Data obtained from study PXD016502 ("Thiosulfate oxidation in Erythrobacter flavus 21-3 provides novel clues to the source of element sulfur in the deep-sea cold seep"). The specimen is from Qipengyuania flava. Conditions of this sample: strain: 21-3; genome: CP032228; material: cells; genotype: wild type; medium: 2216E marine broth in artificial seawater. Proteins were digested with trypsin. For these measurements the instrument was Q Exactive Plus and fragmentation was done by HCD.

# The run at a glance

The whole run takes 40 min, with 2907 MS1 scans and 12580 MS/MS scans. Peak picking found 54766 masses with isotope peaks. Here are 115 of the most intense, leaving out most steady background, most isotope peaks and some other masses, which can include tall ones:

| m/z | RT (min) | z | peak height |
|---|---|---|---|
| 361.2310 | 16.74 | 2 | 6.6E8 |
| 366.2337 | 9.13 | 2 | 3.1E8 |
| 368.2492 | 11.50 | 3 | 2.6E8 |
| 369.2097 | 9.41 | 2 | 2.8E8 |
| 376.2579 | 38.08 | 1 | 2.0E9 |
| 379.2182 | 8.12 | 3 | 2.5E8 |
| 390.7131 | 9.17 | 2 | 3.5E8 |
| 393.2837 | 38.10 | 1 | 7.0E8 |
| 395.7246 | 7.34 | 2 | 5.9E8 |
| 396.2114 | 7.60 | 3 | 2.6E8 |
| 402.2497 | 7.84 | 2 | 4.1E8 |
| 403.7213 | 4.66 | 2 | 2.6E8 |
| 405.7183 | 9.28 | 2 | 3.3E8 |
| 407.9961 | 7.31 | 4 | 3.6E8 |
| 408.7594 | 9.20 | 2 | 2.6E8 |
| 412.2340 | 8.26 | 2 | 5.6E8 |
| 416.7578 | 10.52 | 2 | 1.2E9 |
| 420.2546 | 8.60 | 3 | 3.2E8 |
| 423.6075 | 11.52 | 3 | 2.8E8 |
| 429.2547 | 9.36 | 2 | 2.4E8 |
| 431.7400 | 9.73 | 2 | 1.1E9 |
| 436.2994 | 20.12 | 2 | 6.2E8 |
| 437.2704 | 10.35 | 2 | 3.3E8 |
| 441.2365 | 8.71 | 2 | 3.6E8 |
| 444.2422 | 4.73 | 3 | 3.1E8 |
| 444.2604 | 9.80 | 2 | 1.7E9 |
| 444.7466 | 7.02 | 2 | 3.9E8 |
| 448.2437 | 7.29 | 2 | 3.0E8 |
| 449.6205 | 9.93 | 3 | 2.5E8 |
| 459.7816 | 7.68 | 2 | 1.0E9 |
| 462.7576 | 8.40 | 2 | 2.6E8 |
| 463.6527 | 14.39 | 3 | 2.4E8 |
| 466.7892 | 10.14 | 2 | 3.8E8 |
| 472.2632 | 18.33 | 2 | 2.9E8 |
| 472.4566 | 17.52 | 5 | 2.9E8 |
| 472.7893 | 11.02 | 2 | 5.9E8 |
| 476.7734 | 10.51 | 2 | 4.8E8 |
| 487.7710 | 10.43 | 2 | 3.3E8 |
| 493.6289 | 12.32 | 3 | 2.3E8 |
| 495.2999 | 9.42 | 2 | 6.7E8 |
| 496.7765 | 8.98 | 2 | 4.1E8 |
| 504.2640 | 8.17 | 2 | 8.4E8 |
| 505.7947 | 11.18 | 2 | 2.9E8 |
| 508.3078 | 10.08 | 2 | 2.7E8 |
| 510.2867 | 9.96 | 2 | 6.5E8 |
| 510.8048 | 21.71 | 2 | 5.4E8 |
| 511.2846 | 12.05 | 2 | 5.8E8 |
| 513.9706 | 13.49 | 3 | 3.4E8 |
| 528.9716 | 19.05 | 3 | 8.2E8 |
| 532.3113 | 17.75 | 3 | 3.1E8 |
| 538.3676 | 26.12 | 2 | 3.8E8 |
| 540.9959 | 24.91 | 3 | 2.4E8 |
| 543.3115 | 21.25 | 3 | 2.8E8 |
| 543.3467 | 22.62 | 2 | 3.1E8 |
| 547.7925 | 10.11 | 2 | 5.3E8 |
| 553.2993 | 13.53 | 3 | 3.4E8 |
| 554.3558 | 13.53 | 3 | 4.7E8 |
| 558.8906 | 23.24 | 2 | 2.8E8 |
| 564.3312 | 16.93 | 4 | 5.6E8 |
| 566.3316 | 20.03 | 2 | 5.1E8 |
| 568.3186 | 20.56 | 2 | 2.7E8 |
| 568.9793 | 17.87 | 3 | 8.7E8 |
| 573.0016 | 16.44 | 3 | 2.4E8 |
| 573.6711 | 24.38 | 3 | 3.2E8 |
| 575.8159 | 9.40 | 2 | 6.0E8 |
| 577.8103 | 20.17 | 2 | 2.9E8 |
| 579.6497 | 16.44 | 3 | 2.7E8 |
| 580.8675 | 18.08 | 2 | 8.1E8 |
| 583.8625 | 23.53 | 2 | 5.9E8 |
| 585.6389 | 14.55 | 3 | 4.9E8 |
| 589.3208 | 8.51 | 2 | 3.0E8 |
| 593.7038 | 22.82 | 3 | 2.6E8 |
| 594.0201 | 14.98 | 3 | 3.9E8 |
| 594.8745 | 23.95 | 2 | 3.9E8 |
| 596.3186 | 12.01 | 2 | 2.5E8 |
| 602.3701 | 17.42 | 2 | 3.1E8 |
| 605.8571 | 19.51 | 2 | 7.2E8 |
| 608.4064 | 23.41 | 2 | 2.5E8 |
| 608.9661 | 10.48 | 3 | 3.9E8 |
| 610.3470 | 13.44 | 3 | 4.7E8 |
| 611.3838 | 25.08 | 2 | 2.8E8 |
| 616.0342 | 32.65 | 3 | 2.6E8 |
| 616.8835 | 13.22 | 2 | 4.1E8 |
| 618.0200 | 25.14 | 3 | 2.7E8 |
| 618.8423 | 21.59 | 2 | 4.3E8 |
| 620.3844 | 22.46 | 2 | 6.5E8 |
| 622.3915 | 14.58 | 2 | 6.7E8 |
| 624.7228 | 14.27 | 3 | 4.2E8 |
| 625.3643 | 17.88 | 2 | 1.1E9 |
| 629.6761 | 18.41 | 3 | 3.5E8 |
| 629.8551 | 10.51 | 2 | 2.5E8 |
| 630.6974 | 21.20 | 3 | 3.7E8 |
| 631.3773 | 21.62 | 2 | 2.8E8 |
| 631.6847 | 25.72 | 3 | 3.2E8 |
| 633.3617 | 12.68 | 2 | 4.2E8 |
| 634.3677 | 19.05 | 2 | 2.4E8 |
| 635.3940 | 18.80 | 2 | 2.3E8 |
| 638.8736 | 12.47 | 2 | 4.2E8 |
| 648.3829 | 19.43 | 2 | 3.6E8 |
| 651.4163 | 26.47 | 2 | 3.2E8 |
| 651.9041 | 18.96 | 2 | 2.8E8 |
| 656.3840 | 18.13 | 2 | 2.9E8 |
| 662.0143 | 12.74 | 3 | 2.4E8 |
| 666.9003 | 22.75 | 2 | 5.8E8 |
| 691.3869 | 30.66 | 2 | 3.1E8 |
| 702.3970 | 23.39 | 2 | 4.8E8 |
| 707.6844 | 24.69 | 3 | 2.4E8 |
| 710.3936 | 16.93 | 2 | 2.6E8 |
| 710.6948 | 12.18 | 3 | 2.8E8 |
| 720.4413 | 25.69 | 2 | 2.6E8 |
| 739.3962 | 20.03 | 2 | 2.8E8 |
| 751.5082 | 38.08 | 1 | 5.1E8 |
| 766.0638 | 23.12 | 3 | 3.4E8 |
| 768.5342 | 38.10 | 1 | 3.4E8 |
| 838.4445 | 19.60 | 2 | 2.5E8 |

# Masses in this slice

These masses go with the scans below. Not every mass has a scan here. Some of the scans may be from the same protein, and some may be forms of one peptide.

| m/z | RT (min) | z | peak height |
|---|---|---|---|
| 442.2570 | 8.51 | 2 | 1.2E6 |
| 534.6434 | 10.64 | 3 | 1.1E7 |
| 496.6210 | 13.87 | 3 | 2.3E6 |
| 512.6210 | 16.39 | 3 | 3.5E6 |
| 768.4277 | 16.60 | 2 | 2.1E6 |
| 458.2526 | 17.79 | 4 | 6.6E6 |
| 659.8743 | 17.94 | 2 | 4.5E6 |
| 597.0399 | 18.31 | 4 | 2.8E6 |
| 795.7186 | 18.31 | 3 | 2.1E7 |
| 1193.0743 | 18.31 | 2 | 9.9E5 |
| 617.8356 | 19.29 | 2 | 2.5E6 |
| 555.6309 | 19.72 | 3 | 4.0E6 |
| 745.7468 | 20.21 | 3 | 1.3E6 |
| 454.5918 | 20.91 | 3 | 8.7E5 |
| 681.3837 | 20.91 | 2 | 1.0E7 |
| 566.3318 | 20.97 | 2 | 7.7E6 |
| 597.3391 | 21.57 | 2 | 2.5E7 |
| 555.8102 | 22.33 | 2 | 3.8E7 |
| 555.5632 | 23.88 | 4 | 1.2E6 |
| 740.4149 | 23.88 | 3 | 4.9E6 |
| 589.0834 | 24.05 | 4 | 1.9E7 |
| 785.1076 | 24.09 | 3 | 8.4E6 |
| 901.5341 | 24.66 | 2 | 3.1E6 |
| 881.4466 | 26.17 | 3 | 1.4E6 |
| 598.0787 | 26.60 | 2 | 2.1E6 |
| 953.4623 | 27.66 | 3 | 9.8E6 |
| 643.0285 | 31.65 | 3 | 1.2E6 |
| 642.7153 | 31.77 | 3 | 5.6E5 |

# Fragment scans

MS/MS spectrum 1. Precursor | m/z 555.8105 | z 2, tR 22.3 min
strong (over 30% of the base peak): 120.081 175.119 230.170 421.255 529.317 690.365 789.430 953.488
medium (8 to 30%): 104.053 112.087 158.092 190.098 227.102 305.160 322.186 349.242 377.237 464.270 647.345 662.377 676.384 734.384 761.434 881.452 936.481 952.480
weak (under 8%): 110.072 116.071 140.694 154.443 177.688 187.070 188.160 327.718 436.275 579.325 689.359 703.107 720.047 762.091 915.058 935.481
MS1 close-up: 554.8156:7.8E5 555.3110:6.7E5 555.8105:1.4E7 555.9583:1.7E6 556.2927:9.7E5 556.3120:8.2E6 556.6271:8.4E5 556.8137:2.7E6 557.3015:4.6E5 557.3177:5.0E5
Annotated peaks:
ion	m/z
b4+	690.365
immonium F	120.081
y1+	175.119
cleaved tag	230.170
b5+	789.430
y3+	421.255
b2+	464.270
y1-NH3+	158.092
b1+	377.237
y2-NH3+	305.160
PE internal	227.102
y6+	734.384
a5+	761.434
a1+	349.242
y5+	647.345
immonium R-NH3	112.087
y2+	322.186
a2+	436.275
Peptide: [TMT6plex]-FSPEVFR
Confidence: 95%
Alternative assignments: nothing close

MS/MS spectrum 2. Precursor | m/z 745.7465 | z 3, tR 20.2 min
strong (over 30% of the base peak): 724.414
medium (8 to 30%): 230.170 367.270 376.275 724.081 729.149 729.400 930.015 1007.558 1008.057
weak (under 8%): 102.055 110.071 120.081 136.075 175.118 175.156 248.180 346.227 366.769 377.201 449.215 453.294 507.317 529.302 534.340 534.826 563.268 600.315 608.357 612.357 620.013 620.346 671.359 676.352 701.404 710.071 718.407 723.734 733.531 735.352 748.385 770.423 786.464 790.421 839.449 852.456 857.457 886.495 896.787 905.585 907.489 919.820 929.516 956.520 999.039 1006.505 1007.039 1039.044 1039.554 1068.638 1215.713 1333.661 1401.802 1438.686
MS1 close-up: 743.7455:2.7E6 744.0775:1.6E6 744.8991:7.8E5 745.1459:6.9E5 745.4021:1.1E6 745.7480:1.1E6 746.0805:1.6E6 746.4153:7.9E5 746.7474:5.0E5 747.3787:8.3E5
Annotated peaks:
ion	m/z
parent-CH4SO+++	724.414
cleaved tag	230.170
y2++	367.270
y13++	930.015
y1+	376.275
y13+++	620.346
y12++	886.495
y8++	701.404
y5++	534.826
y4+	905.585
y6+	1215.713
immonium Y	136.075
y6++	608.357
y5+	1068.638
immonium F	120.081
b4-CH4SO+	600.315
y8+	1401.802
b7-CH4SO+	857.457
y2+	733.531
b8-CH4SO+	956.520
y4++	453.294
b6-CH4SO+	770.423
b5+	735.352
y10++	786.464
immonium E	102.055
b1+	377.201
Peptide: [TMT6plex]-M[Oxidation]SAEAVSVFYGDK[TMT6plex]K[TMT6plex]
Confidence: 99%
Alternative assignments: nothing close

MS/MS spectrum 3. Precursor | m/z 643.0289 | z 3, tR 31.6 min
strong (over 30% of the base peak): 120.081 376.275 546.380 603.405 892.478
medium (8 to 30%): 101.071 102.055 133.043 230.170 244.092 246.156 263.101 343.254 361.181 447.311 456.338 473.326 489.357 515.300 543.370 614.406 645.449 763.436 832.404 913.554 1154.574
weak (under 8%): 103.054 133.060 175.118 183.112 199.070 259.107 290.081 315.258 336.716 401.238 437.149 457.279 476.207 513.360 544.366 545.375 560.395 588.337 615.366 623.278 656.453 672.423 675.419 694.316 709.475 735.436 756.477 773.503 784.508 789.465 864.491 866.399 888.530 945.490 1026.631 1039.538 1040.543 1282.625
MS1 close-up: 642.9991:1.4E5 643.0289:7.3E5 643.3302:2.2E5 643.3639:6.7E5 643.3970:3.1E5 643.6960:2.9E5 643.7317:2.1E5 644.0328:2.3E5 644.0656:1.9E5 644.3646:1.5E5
Annotated peaks:
ion	m/z
y3+	546.380
immonium F	120.081
y1+	376.275
b5+	892.478
b3+	603.405
b2+	456.338
cleaved tag	230.170
y4+	645.449
b4+	763.436
b7+	1154.574
b1+	343.254
y2+	489.357
immonium E	102.055
DQ internal	244.092
FD internal	263.101
immonium Q	101.071
immonium C(cam)	133.043
C[Carbamidomethyl]E internal	290.081
a1+	315.258
b8+	1282.625
b6+ isotope	1040.543
a4+	735.436
b6+	1039.538
FC[Carbamidomethyl]E internal	437.149
y6+	888.530
y5+	773.503
y5-NH3+	756.477
Peptide: [TMT6plex]-LLFC[Carbamidomethyl]EFDQVGLK[TMT6plex]
Confidence: 99%
Alternative assignments: nothing close

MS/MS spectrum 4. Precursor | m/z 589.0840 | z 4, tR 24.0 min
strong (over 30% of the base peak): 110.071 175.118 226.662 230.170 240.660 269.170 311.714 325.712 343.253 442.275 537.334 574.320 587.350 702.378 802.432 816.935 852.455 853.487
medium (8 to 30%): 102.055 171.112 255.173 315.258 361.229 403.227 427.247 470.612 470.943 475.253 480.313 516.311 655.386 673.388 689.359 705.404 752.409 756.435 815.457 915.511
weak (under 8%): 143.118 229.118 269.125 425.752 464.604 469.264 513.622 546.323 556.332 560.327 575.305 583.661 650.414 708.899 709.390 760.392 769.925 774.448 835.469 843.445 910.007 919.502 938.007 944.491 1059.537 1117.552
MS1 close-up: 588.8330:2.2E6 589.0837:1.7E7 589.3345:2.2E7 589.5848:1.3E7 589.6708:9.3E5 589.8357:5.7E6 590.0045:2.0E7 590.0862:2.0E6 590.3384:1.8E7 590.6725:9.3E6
Annotated peaks:
ion	m/z
b3++	269.170
b3+	537.334
b2++	240.660
y1+	175.118
y5+	587.350
y13++	852.455
b4++	325.712
y6+	702.378
cleaved tag	230.170
y12++	816.935
b1+	343.253
immonium H	110.071
y3+	403.227
b2+	480.313
y11++	752.409
y4+	516.311
y7+	815.457
immonium E	102.055
b5++	361.229
ESK[TMT6plex]D internal	689.359
a1+	315.258
GL internal	171.112
b9+++ isotope	470.943
b9++	705.404
b9+++	470.612
y9+	1059.537
b4+	650.414
GL-CO internal	143.118
y8+	944.491
b10++	769.925
b7++	469.264
b10+++	513.622
b6++	425.752
LD internal	229.118
b13++	919.502
y10++	708.899
y13-H2O++	843.445
Peptide: [TMT6plex]-IHGLAESK[TMT6plex]DELDAIVER
Confidence: 99%
Alternative assignments: nothing close

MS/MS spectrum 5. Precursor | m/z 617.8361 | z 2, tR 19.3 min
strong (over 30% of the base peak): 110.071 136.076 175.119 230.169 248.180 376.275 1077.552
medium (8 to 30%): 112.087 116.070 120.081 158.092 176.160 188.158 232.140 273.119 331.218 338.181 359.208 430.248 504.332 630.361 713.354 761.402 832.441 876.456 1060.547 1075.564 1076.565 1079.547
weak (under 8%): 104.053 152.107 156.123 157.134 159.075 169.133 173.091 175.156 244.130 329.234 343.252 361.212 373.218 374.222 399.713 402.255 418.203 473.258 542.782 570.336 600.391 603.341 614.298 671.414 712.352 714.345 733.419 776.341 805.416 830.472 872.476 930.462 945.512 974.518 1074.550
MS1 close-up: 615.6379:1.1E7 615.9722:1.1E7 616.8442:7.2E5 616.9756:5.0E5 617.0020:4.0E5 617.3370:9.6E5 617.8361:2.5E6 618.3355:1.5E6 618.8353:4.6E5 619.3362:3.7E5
Annotated peaks:
ion	m/z
y1+	175.119
cleaved tag	230.169
b6+	832.441
y1-NH3+	158.092
b8+	1060.547
b1+	359.208
b4+	630.361
y2-NH3+	273.119
b5+	761.402
y8+	876.456
immonium R-NH3	112.087
b2+	430.248
a1+	331.218
b7+	945.512
immonium M	104.053
y7+	805.416
a2+	402.255
Peptide: [TMT6plex]-EALSMAIDR
Confidence: 99%
Alternative assignments: nothing close

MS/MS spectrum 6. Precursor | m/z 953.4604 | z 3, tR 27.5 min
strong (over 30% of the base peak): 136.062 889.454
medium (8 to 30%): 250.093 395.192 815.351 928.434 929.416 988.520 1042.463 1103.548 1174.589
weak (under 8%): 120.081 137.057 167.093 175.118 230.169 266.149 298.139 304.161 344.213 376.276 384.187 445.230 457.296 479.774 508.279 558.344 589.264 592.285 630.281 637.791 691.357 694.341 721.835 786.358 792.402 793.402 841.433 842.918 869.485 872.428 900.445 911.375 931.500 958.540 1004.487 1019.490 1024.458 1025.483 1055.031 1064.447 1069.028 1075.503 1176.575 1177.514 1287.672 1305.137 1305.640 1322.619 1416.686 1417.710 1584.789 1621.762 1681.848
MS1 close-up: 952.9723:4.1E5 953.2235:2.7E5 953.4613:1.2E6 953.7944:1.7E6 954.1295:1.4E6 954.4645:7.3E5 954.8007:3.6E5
Annotated peaks: nothing assigned
Peptide: no confident match

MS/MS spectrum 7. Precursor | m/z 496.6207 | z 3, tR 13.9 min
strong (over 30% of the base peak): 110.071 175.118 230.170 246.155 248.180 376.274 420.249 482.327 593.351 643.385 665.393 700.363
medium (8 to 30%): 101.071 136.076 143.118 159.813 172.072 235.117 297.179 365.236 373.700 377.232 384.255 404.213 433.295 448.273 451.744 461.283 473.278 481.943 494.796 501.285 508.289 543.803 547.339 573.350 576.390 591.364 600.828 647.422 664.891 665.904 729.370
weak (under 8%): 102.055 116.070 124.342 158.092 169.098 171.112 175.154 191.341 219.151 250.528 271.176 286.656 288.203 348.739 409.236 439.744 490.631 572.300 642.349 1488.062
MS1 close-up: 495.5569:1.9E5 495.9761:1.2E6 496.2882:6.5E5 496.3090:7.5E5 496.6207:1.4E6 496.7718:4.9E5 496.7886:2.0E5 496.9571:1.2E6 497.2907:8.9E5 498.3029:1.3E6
Annotated peaks:
ion	m/z
cleaved tag	230.170
y1+	175.118
y6+	643.385
b9++	543.803
y4+	473.278
b10++	600.828
b7++	451.744
b5++	373.700
b8++	508.289
b5-NH3+	729.370
y2-NH3+	271.176
y1-NH3+	158.092
y2+	288.203
Peptide: [TMT6plex]-RDSTGVGLANIR
Confidence: 95%
Alternative assignments: nothing close

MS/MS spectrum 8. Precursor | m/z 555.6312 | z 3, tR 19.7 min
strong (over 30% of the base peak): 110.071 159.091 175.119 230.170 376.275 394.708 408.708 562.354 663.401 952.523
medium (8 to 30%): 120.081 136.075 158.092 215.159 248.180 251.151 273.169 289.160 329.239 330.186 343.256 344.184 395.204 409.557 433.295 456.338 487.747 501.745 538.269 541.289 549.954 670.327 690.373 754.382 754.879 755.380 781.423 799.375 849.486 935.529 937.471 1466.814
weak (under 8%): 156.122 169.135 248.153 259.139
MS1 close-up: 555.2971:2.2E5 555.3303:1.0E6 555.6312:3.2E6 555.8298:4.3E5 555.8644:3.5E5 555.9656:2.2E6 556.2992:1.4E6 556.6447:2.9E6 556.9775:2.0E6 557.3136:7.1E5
Annotated peaks:
ion	m/z
immonium W	159.091
y1+	376.275
cleaved tag	230.170
y2+	562.354
b5++	408.708
y3+	663.401
b5-NH3+	799.375
b3-NH3+	541.289
b6++	501.745
b4++	344.184
b2++	251.151
y4+	849.486
parent-NH3+++	549.954
y2-NH3++	273.169
Peptide: [TMT6plex]-RDGEEWTWK[TMT6plex]
Confidence: 99%
Alternative assignments: nothing close

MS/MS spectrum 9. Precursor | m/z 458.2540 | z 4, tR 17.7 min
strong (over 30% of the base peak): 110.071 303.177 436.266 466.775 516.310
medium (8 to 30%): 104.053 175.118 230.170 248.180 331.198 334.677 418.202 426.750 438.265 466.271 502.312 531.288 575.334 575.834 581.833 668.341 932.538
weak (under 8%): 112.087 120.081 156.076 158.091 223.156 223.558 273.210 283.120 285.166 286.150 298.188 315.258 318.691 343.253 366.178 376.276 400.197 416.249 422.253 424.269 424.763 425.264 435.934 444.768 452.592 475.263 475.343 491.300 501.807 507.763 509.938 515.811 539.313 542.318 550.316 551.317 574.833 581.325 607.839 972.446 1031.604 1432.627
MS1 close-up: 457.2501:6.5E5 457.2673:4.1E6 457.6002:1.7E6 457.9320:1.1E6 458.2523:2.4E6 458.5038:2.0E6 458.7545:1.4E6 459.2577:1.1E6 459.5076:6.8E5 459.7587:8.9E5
Annotated peaks: nothing assigned
Peptide: no reliable match

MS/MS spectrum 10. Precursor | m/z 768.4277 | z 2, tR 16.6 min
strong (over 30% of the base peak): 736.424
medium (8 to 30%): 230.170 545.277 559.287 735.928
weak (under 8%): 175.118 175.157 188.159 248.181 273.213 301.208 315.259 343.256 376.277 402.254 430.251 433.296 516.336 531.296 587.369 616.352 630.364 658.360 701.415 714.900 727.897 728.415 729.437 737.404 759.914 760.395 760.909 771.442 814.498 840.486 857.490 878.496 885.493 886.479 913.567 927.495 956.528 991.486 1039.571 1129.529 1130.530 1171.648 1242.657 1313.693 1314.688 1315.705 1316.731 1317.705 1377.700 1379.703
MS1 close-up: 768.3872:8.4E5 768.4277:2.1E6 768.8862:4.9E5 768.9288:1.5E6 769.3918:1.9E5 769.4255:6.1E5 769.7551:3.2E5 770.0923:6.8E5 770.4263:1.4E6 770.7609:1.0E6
Annotated peaks:
ion	m/z
cleaved tag	230.170
b3+	559.287
y5-CH4SO+	701.415
b4+	658.360
b6+	885.493
b5+	771.442
y2+	433.296
b2+	430.251
y3-CH4SO+	516.336
b7+	956.528
a1+	273.213
y1+	376.277
y4-CH4SO+	587.369
b1+	301.208
y6-CH4SO+	814.498
parent-NH3++	759.914
y7-CH4SO+	913.567
a4+	630.364
a3+	531.296
a6+	857.490
y6+	878.496
y9-CH4SO+	1171.648
a2+	402.254
Peptide: [TMT6plex]-AEEVLNAM[Oxidation]GK[TMT6plex]
Confidence: 99%
Alternative assignments: nothing close

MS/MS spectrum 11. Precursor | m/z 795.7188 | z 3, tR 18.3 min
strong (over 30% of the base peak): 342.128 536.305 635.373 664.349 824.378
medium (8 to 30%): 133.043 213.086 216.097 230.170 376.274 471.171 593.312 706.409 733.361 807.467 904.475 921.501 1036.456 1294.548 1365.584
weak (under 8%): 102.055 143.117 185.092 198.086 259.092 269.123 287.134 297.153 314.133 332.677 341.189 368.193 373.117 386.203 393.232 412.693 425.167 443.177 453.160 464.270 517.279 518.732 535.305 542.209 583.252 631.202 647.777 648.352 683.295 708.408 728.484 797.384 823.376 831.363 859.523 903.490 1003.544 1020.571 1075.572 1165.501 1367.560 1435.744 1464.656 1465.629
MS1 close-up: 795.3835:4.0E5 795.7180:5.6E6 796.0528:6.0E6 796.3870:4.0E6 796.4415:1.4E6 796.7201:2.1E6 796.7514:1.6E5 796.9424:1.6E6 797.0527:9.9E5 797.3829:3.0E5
Annotated peaks:
ion	m/z
b5+	824.378
y2+	536.305
y3+	635.373
PDE internal	342.128
b4+	664.349
PDEE internal	471.171
y4+	706.409
PD internal	213.086
y1+	376.274
y6+	921.501
cleaved tag	230.170
b3+	593.312
b7+	1036.456
b10+	1365.584
NT internal	216.097
y6-NH3+	904.475
b9+	1294.548
immonium C(cam)	133.043
b8+	1165.501
y6-H2O+	903.490
PDEEA internal	542.209
EE internal	259.092
y7+	1020.571
immonium E	102.055
b2+	464.270
NT-H2O internal	198.086
b11+	1464.656
b1+	393.232
AVNT internal	386.203
y7-NH3+	1003.544
C[Carbamidomethyl]PD internal	373.117
PD-CO internal	185.092
NTA internal	287.134
NTA-H2O internal	269.123
Peptide: [TMT6plex]-YAEAC[Carbamidomethyl]PDEEAVNTAVC[Carbamidomethyl]K[TMT6plex]
Confidence: 99%
Alternative assignments: nothing close

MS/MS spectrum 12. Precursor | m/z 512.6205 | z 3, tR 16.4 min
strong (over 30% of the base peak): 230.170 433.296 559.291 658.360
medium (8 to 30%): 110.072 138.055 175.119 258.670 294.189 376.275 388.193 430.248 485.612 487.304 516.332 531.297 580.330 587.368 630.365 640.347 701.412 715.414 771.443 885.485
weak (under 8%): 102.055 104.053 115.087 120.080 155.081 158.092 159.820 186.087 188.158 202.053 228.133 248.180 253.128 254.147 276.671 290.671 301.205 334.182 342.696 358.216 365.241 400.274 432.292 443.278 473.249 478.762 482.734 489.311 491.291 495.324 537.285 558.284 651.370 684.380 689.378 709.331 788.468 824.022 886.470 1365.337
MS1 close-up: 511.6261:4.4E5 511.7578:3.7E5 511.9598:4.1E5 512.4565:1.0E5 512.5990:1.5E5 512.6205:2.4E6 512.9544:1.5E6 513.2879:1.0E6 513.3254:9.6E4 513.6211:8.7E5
Same neutral mass as scan 10, at another charge and at about the same time. The peaks in common include scan 10's b1+, b2+, b3+, b4+, b5+, b6+, y1+ and y2+.
Annotated peaks:
ion	m/z
y2+	433.296
b4+	658.360
b3+	559.291
cleaved tag	230.170
b5+	771.443
y3-CH4SO+	516.332
y1+	376.275
b4-H2O+	640.347
a4+	630.365
y4-CH4SO+	587.368
y3+	580.330
b6+	885.485
b2+	430.248
y3-CH4SO++	258.670
a3+	531.297
y5-CH4SO+	701.412
b1+	301.205
NA-CO internal	158.092
parent-CH4SO+++	491.291
y3++	290.671
immonium E	102.055
LN internal	228.133
y4+	651.370
NA internal	186.087
immonium M	104.053
Peptide: [TMT6plex]-AEEVLNAM[Oxidation]GK[TMT6plex]
Confidence: 99%
Alternative assignments: nothing close

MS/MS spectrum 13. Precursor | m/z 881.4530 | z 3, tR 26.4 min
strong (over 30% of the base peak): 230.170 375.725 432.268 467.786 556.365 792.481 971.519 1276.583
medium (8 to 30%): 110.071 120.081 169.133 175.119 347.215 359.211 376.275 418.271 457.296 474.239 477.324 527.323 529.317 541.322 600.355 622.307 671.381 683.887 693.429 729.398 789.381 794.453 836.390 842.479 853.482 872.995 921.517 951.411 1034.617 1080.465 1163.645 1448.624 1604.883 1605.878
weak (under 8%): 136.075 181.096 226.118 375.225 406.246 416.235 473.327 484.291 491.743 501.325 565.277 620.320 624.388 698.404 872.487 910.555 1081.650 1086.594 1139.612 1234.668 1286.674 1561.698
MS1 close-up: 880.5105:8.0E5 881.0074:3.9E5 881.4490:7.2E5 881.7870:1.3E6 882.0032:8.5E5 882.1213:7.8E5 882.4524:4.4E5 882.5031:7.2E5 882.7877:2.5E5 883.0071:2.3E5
Annotated peaks:
ion	m/z
b8++	467.786
b6++	375.725
cleaved tag	230.170
b7++	432.268
y11+	1276.583
b4+	556.365
b9++	541.322
b5++	347.215
immonium H	110.071
y13+	1448.624
b12++	683.887
y7+	836.390
b3+	457.296
immonium F	120.081
y8+	951.411
y9+	1080.465
b5+	693.429
y1+	175.119
y14+	1561.698
y5+	620.320
Peptide: [TMT6plex]-GVAVHGLAFIGDPVEDSEATIC[Carbamidomethyl]R
Confidence: 99%
Alternative assignments: nothing close
Probably co-isolated: [TMT6plex]-EGLAELEPAFTK[TMT6plex] [z=2] - y1+ 376.275, b2+ 416.235, y2+ 477.324, b3+ 529.317, b4+ 600.355, y3+ 624.388, b5+ 729.398, y5+ 792.481, b6+ 842.479, y6+ 921.517, b7+ 971.519, b9+ 1139.612, y8+ 1163.645, b10+ 1286.674

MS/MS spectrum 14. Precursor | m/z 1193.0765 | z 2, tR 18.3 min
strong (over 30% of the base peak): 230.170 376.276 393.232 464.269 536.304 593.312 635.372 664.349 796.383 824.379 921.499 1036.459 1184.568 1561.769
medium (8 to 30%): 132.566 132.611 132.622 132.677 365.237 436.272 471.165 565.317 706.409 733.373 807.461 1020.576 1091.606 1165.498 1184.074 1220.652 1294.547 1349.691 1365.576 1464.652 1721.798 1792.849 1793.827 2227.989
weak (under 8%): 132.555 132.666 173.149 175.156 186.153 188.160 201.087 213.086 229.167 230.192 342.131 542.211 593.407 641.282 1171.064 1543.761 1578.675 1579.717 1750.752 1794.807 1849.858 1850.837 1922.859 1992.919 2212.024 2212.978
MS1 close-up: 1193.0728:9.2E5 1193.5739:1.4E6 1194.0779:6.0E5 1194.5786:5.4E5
The same neutral mass as scan 11, at another charge and at about the same time. Recurring here: scan 11's b10+, b11+, y1+, y2+, y3+, y4+, y6+ and y7+.
Annotated peaks:
ion	m/z
cleaved tag	230.170
b3+	593.312
y2+	536.304
b5+	824.379
b4+	664.349
b1+	393.232
y12+	1561.769
y6+	921.499
y1+	376.276
y3+	635.372
a5+	796.383
b2+	464.269
b7+	1036.459
parent-NH3++	1184.568
y4+	706.409
a1+	365.237
y10+	1349.691
b11+	1464.652
y5+	807.461
b10+	1365.576
parent-H2O++	1184.074
y8+	1091.606
b9+	1294.547
a3+	565.317
y13+	1721.798
y7+	1020.576
a2+	436.272
y14+	1792.849
b8+	1165.498
y9+	1220.652
PDEEA internal	542.211
b12+	1578.675
y16+	1992.919
b15+	1849.858
PDE internal	342.131
PD internal	213.086
y12-H2O+	1543.761
AE internal	201.087
Peptide: [TMT6plex]-YAEAC[Carbamidomethyl]PDEEAVNTAVC[Carbamidomethyl]K[TMT6plex]
Confidence: 99%
Alternative assignments: nothing close

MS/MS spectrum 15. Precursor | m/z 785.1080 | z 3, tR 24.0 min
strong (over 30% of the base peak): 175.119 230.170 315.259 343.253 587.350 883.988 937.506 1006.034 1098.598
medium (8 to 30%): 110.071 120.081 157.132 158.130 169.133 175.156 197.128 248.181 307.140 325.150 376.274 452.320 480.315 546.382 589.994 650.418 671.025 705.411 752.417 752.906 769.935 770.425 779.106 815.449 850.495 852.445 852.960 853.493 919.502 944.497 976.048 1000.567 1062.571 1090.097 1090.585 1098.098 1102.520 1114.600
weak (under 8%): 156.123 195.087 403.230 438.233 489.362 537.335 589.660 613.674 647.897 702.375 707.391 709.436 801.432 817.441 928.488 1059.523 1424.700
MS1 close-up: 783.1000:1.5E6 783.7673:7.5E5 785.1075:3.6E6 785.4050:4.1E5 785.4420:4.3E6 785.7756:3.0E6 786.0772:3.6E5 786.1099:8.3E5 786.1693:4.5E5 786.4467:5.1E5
Same neutral mass as scan 4, at another charge and at about the same time. The peaks in common include that scan's y1+, y3+, y5+, y6+, y8+, y9+, y11++ and y13++.
Annotated peaks:
ion	m/z
cleaved tag	230.170
y5+	587.350
b1+	343.253
y1+	175.119
y16++	1006.034
b12++	883.988
a1+	315.259
y15++	937.506
b9++	705.411
b13++	919.502
b2+	480.315
immonium H	110.071
y8+	944.497
b16++	1090.097
y11++	752.417
b14++	976.048
y13++	852.445
y16+++	671.025
b10++	769.935
parent-H2O+++	779.106
a2+	452.320
b6+	850.495
b4+	650.418
y9+	1059.523
y3+	403.230
y6+	702.375
b8++	647.897
HG internal	195.087
b3+	537.335
Peptide: [TMT6plex]-IHGLAESK[TMT6plex]DELDAIVER
Confidence: 99%
Alternative assignments: nothing close

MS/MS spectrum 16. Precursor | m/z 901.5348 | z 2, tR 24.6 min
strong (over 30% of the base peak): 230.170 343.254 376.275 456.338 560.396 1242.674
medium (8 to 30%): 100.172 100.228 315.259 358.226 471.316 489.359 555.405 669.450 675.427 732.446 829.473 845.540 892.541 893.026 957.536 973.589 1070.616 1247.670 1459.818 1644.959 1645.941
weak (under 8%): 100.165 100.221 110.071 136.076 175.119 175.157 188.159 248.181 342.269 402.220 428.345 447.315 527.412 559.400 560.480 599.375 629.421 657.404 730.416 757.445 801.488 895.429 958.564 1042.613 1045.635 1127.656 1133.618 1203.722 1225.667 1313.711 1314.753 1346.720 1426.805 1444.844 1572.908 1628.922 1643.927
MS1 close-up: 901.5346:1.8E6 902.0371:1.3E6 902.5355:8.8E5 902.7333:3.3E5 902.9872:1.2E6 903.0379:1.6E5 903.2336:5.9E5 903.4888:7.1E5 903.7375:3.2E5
Annotated peaks:
ion	m/z
y3+	560.396
cleaved tag	230.170
y1+	376.275
b10+	1242.674
parent-NH3++	893.026
b1+	358.226
y4+	675.427
y6+	845.540
parent-H2O++	892.541
b2+	471.316
y2+	447.315
b3+	599.375
y10+	1203.722
b9+	1127.656
b12+	1426.805
b5+	757.445
y11-NH3+	1314.753
y8+	1045.635
y12+	1444.844
b10-NH3+	1225.667
y4-H2O+	657.404
Peptide: [TMT6plex]-QLQGTSLGLDLAK[TMT6plex]
Confidence: 90%
Alternative assignments: nothing close

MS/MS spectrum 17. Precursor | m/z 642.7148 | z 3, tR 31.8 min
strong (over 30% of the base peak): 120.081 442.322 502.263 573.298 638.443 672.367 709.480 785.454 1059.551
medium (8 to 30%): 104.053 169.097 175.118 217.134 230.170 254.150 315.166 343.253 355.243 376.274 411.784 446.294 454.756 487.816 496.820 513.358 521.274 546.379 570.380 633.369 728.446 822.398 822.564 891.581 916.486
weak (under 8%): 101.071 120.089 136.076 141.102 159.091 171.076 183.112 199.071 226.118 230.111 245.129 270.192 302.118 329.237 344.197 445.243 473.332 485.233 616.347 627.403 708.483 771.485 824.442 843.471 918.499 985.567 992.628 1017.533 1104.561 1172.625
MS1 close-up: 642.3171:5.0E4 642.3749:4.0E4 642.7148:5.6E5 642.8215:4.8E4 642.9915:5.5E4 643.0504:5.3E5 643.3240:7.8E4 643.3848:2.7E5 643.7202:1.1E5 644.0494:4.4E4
Annotated peaks:
ion	m/z
b5+	709.480
y6+	672.367
y5+	573.298
b4+	638.443
b2+	442.322
y4+	502.263
y7+	785.454
y1+	175.118
cleaved tag	230.170
y8+	916.486
immonium M	104.053
b6+	822.564
b1+	343.253
AP internal	169.097
b7-H2O+	891.581
b8-H2O+	992.628
y4-NH3+	485.233
MLV internal	344.197
y10+	1104.561
AP-CO internal	141.102
y9+	1017.533
Peptide: [TMT6plex]-IVPVALSTMLVAPTER
Confidence: 99%
Alternative assignments: nothing close

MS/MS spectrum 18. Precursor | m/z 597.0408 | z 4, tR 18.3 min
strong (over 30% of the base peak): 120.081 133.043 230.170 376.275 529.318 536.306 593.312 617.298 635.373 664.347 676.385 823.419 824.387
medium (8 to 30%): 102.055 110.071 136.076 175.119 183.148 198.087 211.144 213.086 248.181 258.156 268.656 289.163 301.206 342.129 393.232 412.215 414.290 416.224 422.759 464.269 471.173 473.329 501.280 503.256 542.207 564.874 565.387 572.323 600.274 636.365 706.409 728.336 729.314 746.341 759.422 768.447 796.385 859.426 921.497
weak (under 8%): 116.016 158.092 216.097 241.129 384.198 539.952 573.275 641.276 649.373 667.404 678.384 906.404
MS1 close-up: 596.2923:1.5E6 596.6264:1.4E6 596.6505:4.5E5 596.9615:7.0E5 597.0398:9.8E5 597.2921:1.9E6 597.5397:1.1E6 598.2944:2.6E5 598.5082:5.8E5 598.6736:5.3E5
Same neutral mass as scan 11, in a different charge state and at about the same time. Recurring here: that scan's b2+, b3+, b4+, y1+, y2+, y3+, y4+ and y6+.
Annotated peaks:
ion	m/z
y2+	536.306
b3+	593.312
b4+	664.347
y1+	376.275
cleaved tag	230.170
immonium C(cam)	133.043
y3+	635.373
PDEEA internal	542.207
PDE internal	342.129
PDEE internal	471.173
b2+	464.269
y4+	706.409
immonium Y	136.076
immonium E	102.055
b1+	393.232
y6+	921.497
y2++	268.656
PDEEAV internal	641.276
Peptide: [TMT6plex]-YAEAC[Carbamidomethyl]PDEEAVNTAVC[Carbamidomethyl]K[TMT6plex]
Confidence: 99%
Alternative assignments: nothing close

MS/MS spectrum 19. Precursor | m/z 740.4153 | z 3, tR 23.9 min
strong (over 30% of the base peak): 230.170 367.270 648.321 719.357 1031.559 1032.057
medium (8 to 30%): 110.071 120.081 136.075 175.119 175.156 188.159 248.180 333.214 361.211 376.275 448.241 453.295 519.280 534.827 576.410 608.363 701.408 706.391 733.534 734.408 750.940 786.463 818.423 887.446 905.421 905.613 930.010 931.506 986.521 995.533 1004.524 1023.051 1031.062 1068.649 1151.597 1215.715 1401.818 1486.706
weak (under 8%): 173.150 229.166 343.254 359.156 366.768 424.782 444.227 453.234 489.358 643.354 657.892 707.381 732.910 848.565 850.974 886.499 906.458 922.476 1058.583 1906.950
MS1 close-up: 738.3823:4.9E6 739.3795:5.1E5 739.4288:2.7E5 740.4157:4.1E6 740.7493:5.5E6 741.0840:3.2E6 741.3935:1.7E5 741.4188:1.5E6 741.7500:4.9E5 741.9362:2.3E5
Relative to scan 2, the neutral mass is about 15.99 Da lighter. Recurring here: that scan's y5++, y6+, y6++, y8+, y8++, y10++, y12++ and y13++. Moved by the same mass: that scan's b1+ to 361.211, b5+ to 719.357.
Annotated peaks:
ion	m/z
cleaved tag	230.170
y2++	367.270
b5+	719.357
b4+	648.321
y1+	376.275
b1+	361.211
b6+	818.423
immonium F	120.081
y6+	1215.715
immonium Y	136.075
y2+	733.534
y6++	608.363
y8++	701.408
y5+	1068.649
b7-H2O+	887.446
a1+	333.214
b2+	448.241
y13++	930.010
y4++	453.295
y5++	534.827
y10++	786.463
y8+	1401.818
b8-H2O+	986.521
b8+	1004.524
b9+	1151.597
b12+	1486.706
b3+	519.280
y9++	750.940
parent-H2O+++	734.408
b13++	922.476
y11++	850.974
y7++	657.892
SAEA internal	359.156
y3++	424.782
y12++	886.499
y3+	848.565
Peptide: [TMT6plex]-MSAEAVSVFYGDK[TMT6plex]K[TMT6plex]
Confidence: 99%
Alternative assignments: nothing close

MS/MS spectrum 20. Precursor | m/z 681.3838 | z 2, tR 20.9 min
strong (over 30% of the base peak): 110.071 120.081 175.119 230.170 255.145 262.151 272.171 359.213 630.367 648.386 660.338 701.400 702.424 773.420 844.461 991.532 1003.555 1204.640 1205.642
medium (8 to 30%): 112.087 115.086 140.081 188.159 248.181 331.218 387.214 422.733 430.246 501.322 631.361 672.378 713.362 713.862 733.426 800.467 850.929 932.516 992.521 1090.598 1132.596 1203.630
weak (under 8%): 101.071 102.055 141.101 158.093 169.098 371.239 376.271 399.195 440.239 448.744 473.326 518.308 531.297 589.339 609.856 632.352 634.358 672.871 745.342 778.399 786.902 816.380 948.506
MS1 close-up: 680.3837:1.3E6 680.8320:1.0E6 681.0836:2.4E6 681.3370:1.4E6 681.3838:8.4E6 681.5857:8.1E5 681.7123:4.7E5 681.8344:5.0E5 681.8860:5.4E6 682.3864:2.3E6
Annotated peaks:
ion	m/z
b6+	844.461
cleaved tag	230.170
immonium F	120.081
y2-NH3+	255.145
b4+	660.338
b7+	991.532
y2+	272.171
y1+	175.119
y6+	702.424
b1+	359.213
b5+	773.420
y9+	1003.555
a1+	331.218
parent-H2O++	672.378
b8+	1090.598
b2+	430.246
y8+	932.516
immonium R-NH3	112.087
y3+	371.239
y5+	589.339
y1-NH3+	158.093
y4+	518.308
b3+	531.297
immonium E	102.055
parent-NH3++	672.871
Peptide: [TMT6plex]-EATEIAFVPR
Confidence: 99%
Alternative assignments: nothing close

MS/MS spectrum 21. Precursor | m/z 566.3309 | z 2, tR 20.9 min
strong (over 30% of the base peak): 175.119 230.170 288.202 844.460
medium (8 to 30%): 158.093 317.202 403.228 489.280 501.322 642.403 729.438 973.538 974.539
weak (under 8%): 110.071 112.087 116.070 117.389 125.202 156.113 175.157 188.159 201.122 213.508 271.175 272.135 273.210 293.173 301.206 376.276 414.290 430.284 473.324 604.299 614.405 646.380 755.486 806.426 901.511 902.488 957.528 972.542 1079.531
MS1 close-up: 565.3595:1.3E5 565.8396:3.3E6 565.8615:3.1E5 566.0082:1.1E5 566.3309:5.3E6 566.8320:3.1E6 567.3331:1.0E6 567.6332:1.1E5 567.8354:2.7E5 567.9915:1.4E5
Annotated peaks:
ion	m/z
y2+	288.202
b6+	844.460
y1+	175.119
cleaved tag	230.170
b5+	729.438
b3+	501.322
y1-NH3+	158.093
b1+	317.202
y3+	403.228
y2-NH3+	271.175
immonium R-NH3	112.087
b2+	430.284
b4+	614.405
a3+	473.324
Peptide: [TMT6plex]-SLALDDLR
Confidence: 99%
Alternative assignments: nothing close

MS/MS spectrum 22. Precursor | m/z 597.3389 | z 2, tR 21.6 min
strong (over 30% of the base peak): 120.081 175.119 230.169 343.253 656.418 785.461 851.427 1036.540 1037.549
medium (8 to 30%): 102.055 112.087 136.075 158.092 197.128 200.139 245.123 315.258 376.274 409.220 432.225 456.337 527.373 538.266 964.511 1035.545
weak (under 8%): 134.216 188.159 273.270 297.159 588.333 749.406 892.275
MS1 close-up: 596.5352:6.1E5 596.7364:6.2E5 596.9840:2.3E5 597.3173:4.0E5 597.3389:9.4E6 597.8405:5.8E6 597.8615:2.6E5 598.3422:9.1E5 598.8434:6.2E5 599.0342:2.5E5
Annotated peaks:
ion	m/z
cleaved tag	230.169
immonium F	120.081
y1+	175.119
b5+	785.461
b4+	656.418
b1+	343.253
y7+	851.427
a1+	315.258
y3+	409.220
y1-NH3+	158.092
y4+	538.266
b3+	527.373
immonium R-NH3	112.087
b2+	456.337
immonium E	102.055
y2-NH3+	245.123
parent-H2O++	588.333
Peptide: [TMT6plex]-IIAEEFSR
Confidence: 99%
Alternative assignments: nothing close

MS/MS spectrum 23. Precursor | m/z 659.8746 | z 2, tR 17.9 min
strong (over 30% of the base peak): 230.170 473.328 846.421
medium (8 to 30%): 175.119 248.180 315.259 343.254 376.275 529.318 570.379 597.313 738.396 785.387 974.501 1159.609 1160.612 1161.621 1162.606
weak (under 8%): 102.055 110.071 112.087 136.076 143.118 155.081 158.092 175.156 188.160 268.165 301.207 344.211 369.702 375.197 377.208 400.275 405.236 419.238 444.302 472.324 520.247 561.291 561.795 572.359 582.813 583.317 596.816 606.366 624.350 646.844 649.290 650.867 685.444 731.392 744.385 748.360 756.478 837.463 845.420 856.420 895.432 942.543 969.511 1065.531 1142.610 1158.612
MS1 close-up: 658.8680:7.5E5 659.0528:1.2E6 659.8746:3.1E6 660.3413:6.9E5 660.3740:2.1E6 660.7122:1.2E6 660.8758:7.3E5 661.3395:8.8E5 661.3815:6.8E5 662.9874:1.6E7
Annotated peaks:
ion	m/z
y2+	473.328
cleaved tag	230.170
b6+	846.421
b1+	343.254
y1+	376.275
a1+	315.259
b3+	529.318
b2+	400.275
b5+	731.392
immonium E	102.055
parent-H2O++	650.867
Peptide: [TMT6plex]-LGEMADPK[TMT6plex]
Confidence: 75%
Alternative assignments: none of these, probability 25%
Probably co-isolated: [TMT6plex]-LTQLAGEAER [z=2] - y1+ 175.119, y3+ 375.197, b2+ 444.302, b3+ 572.359, b4+ 685.444, b5+ 756.478, b7+ 942.543

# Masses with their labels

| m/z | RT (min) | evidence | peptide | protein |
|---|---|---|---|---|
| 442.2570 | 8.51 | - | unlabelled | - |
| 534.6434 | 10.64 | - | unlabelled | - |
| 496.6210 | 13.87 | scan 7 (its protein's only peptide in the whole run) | [TMT6plex]-RDSTGVGLANIR | Sensor histidine kinase (A0A222ES55) (rests on one peptide) |
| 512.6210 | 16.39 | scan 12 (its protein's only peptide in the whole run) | [TMT6plex]-AEEVLNAM[Oxidation]GK[TMT6plex] | mmsB (rests on one peptide) |
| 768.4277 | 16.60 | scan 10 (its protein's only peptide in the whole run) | [TMT6plex]-AEEVLNAM[Oxidation]GK[TMT6plex] | mmsB (rests on one peptide) |
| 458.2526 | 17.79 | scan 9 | unlabelled | - |
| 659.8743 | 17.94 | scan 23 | [TMT6plex]-LGEMADPK[TMT6plex] (uncertain) | Class I SAM-dependent methyltransferase (A0A5P6NF62), if the peptide is right |
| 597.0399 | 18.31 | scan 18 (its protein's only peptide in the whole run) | [TMT6plex]-YAEAC[Carbamidomethyl]PDEEAVNTAVC[Carbamidomethyl]K[TMT6plex] | Lipoprotein (A0A5P6NE18) (rests on one peptide) |
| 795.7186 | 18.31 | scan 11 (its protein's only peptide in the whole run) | [TMT6plex]-YAEAC[Carbamidomethyl]PDEEAVNTAVC[Carbamidomethyl]K[TMT6plex] | Lipoprotein (A0A5P6NE18) (rests on one peptide) |
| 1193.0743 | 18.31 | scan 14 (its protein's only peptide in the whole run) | [TMT6plex]-YAEAC[Carbamidomethyl]PDEEAVNTAVC[Carbamidomethyl]K[TMT6plex] | Lipoprotein (A0A5P6NE18) (rests on one peptide) |
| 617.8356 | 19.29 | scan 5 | [TMT6plex]-EALSMAIDR | Peptide ABC transporter substrate-binding protein (A0A3T1CEI3) |
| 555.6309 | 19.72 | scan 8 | [TMT6plex]-RDGEEWTWK[TMT6plex] | Alpha/beta hydrolase (A0A222ERS7) |
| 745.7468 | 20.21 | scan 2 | [TMT6plex]-M[Oxidation]SAEAVSVFYGDK[TMT6plex]K[TMT6plex] | pstB |
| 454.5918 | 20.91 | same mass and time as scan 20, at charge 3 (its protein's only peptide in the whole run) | [TMT6plex]-EATEIAFVPR | DUF3089 domain-containing protein (A0A5P6NB09) (rests on one peptide) |
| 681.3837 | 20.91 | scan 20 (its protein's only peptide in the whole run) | [TMT6plex]-EATEIAFVPR | DUF3089 domain-containing protein (A0A5P6NB09) (rests on one peptide) |
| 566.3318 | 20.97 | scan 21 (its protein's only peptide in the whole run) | [TMT6plex]-SLALDDLR | PilZ domain-containing protein (A0A5P6N9D5) (rests on one peptide) |
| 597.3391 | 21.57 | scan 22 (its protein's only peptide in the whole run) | [TMT6plex]-IIAEEFSR | Acyl-CoA dehydrogenase (A0A5P6N7S0) (rests on one peptide) |
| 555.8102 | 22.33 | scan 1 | [TMT6plex]-FSPEVFR | Alpha/beta hydrolase (A0A222ERS7) |
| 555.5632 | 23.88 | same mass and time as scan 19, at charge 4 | [TMT6plex]-MSAEAVSVFYGDK[TMT6plex]K[TMT6plex] | pstB |
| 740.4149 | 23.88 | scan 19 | [TMT6plex]-MSAEAVSVFYGDK[TMT6plex]K[TMT6plex] | pstB |
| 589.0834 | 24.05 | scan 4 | [TMT6plex]-IHGLAESK[TMT6plex]DELDAIVER | pstB |
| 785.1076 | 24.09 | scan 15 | [TMT6plex]-IHGLAESK[TMT6plex]DELDAIVER | pstB |
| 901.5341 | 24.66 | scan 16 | [TMT6plex]-QLQGTSLGLDLAK[TMT6plex] | Peptide ABC transporter substrate-binding protein (A0A3T1CEI3) |
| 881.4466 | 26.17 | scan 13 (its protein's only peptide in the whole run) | [TMT6plex]-GVAVHGLAFIGDPVEDSEATIC[Carbamidomethyl]R | bioD (rests on one peptide) |
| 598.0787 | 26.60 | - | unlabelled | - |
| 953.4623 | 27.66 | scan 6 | unlabelled | - |
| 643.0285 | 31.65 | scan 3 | [TMT6plex]-LLFC[Carbamidomethyl]EFDQVGLK[TMT6plex] | Class I SAM-dependent methyltransferase (A0A5P6NF62) |
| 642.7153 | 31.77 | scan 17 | [TMT6plex]-IVPVALSTMLVAPTER | Peptide ABC transporter substrate-binding protein (A0A3T1CEI3) |

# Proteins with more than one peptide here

- Scans 1 and 8: 2 peptides of Alpha/beta hydrolase (D0Y83_00715, A0A222ERS7, Qipengyuania flava). These scans cover residues 226-241 of its 323 residues.
- Scans 2, 4, 15 and 19: 2 peptides of Phosphate ABC transporter ATP-binding protein (pstB, A0A222EUY9, Qipengyuania flava). These scans cover residues 15-28 and 121-137 of its 262 residues.
- Scans 5, 16 and 17: 3 peptides of Peptide ABC transporter substrate-binding protein (EKJ_01900, A0A3T1CEI3, Qipengyuania flava). These scans cover residues 114-126, 274-282 and 300-315 of its 486 residues.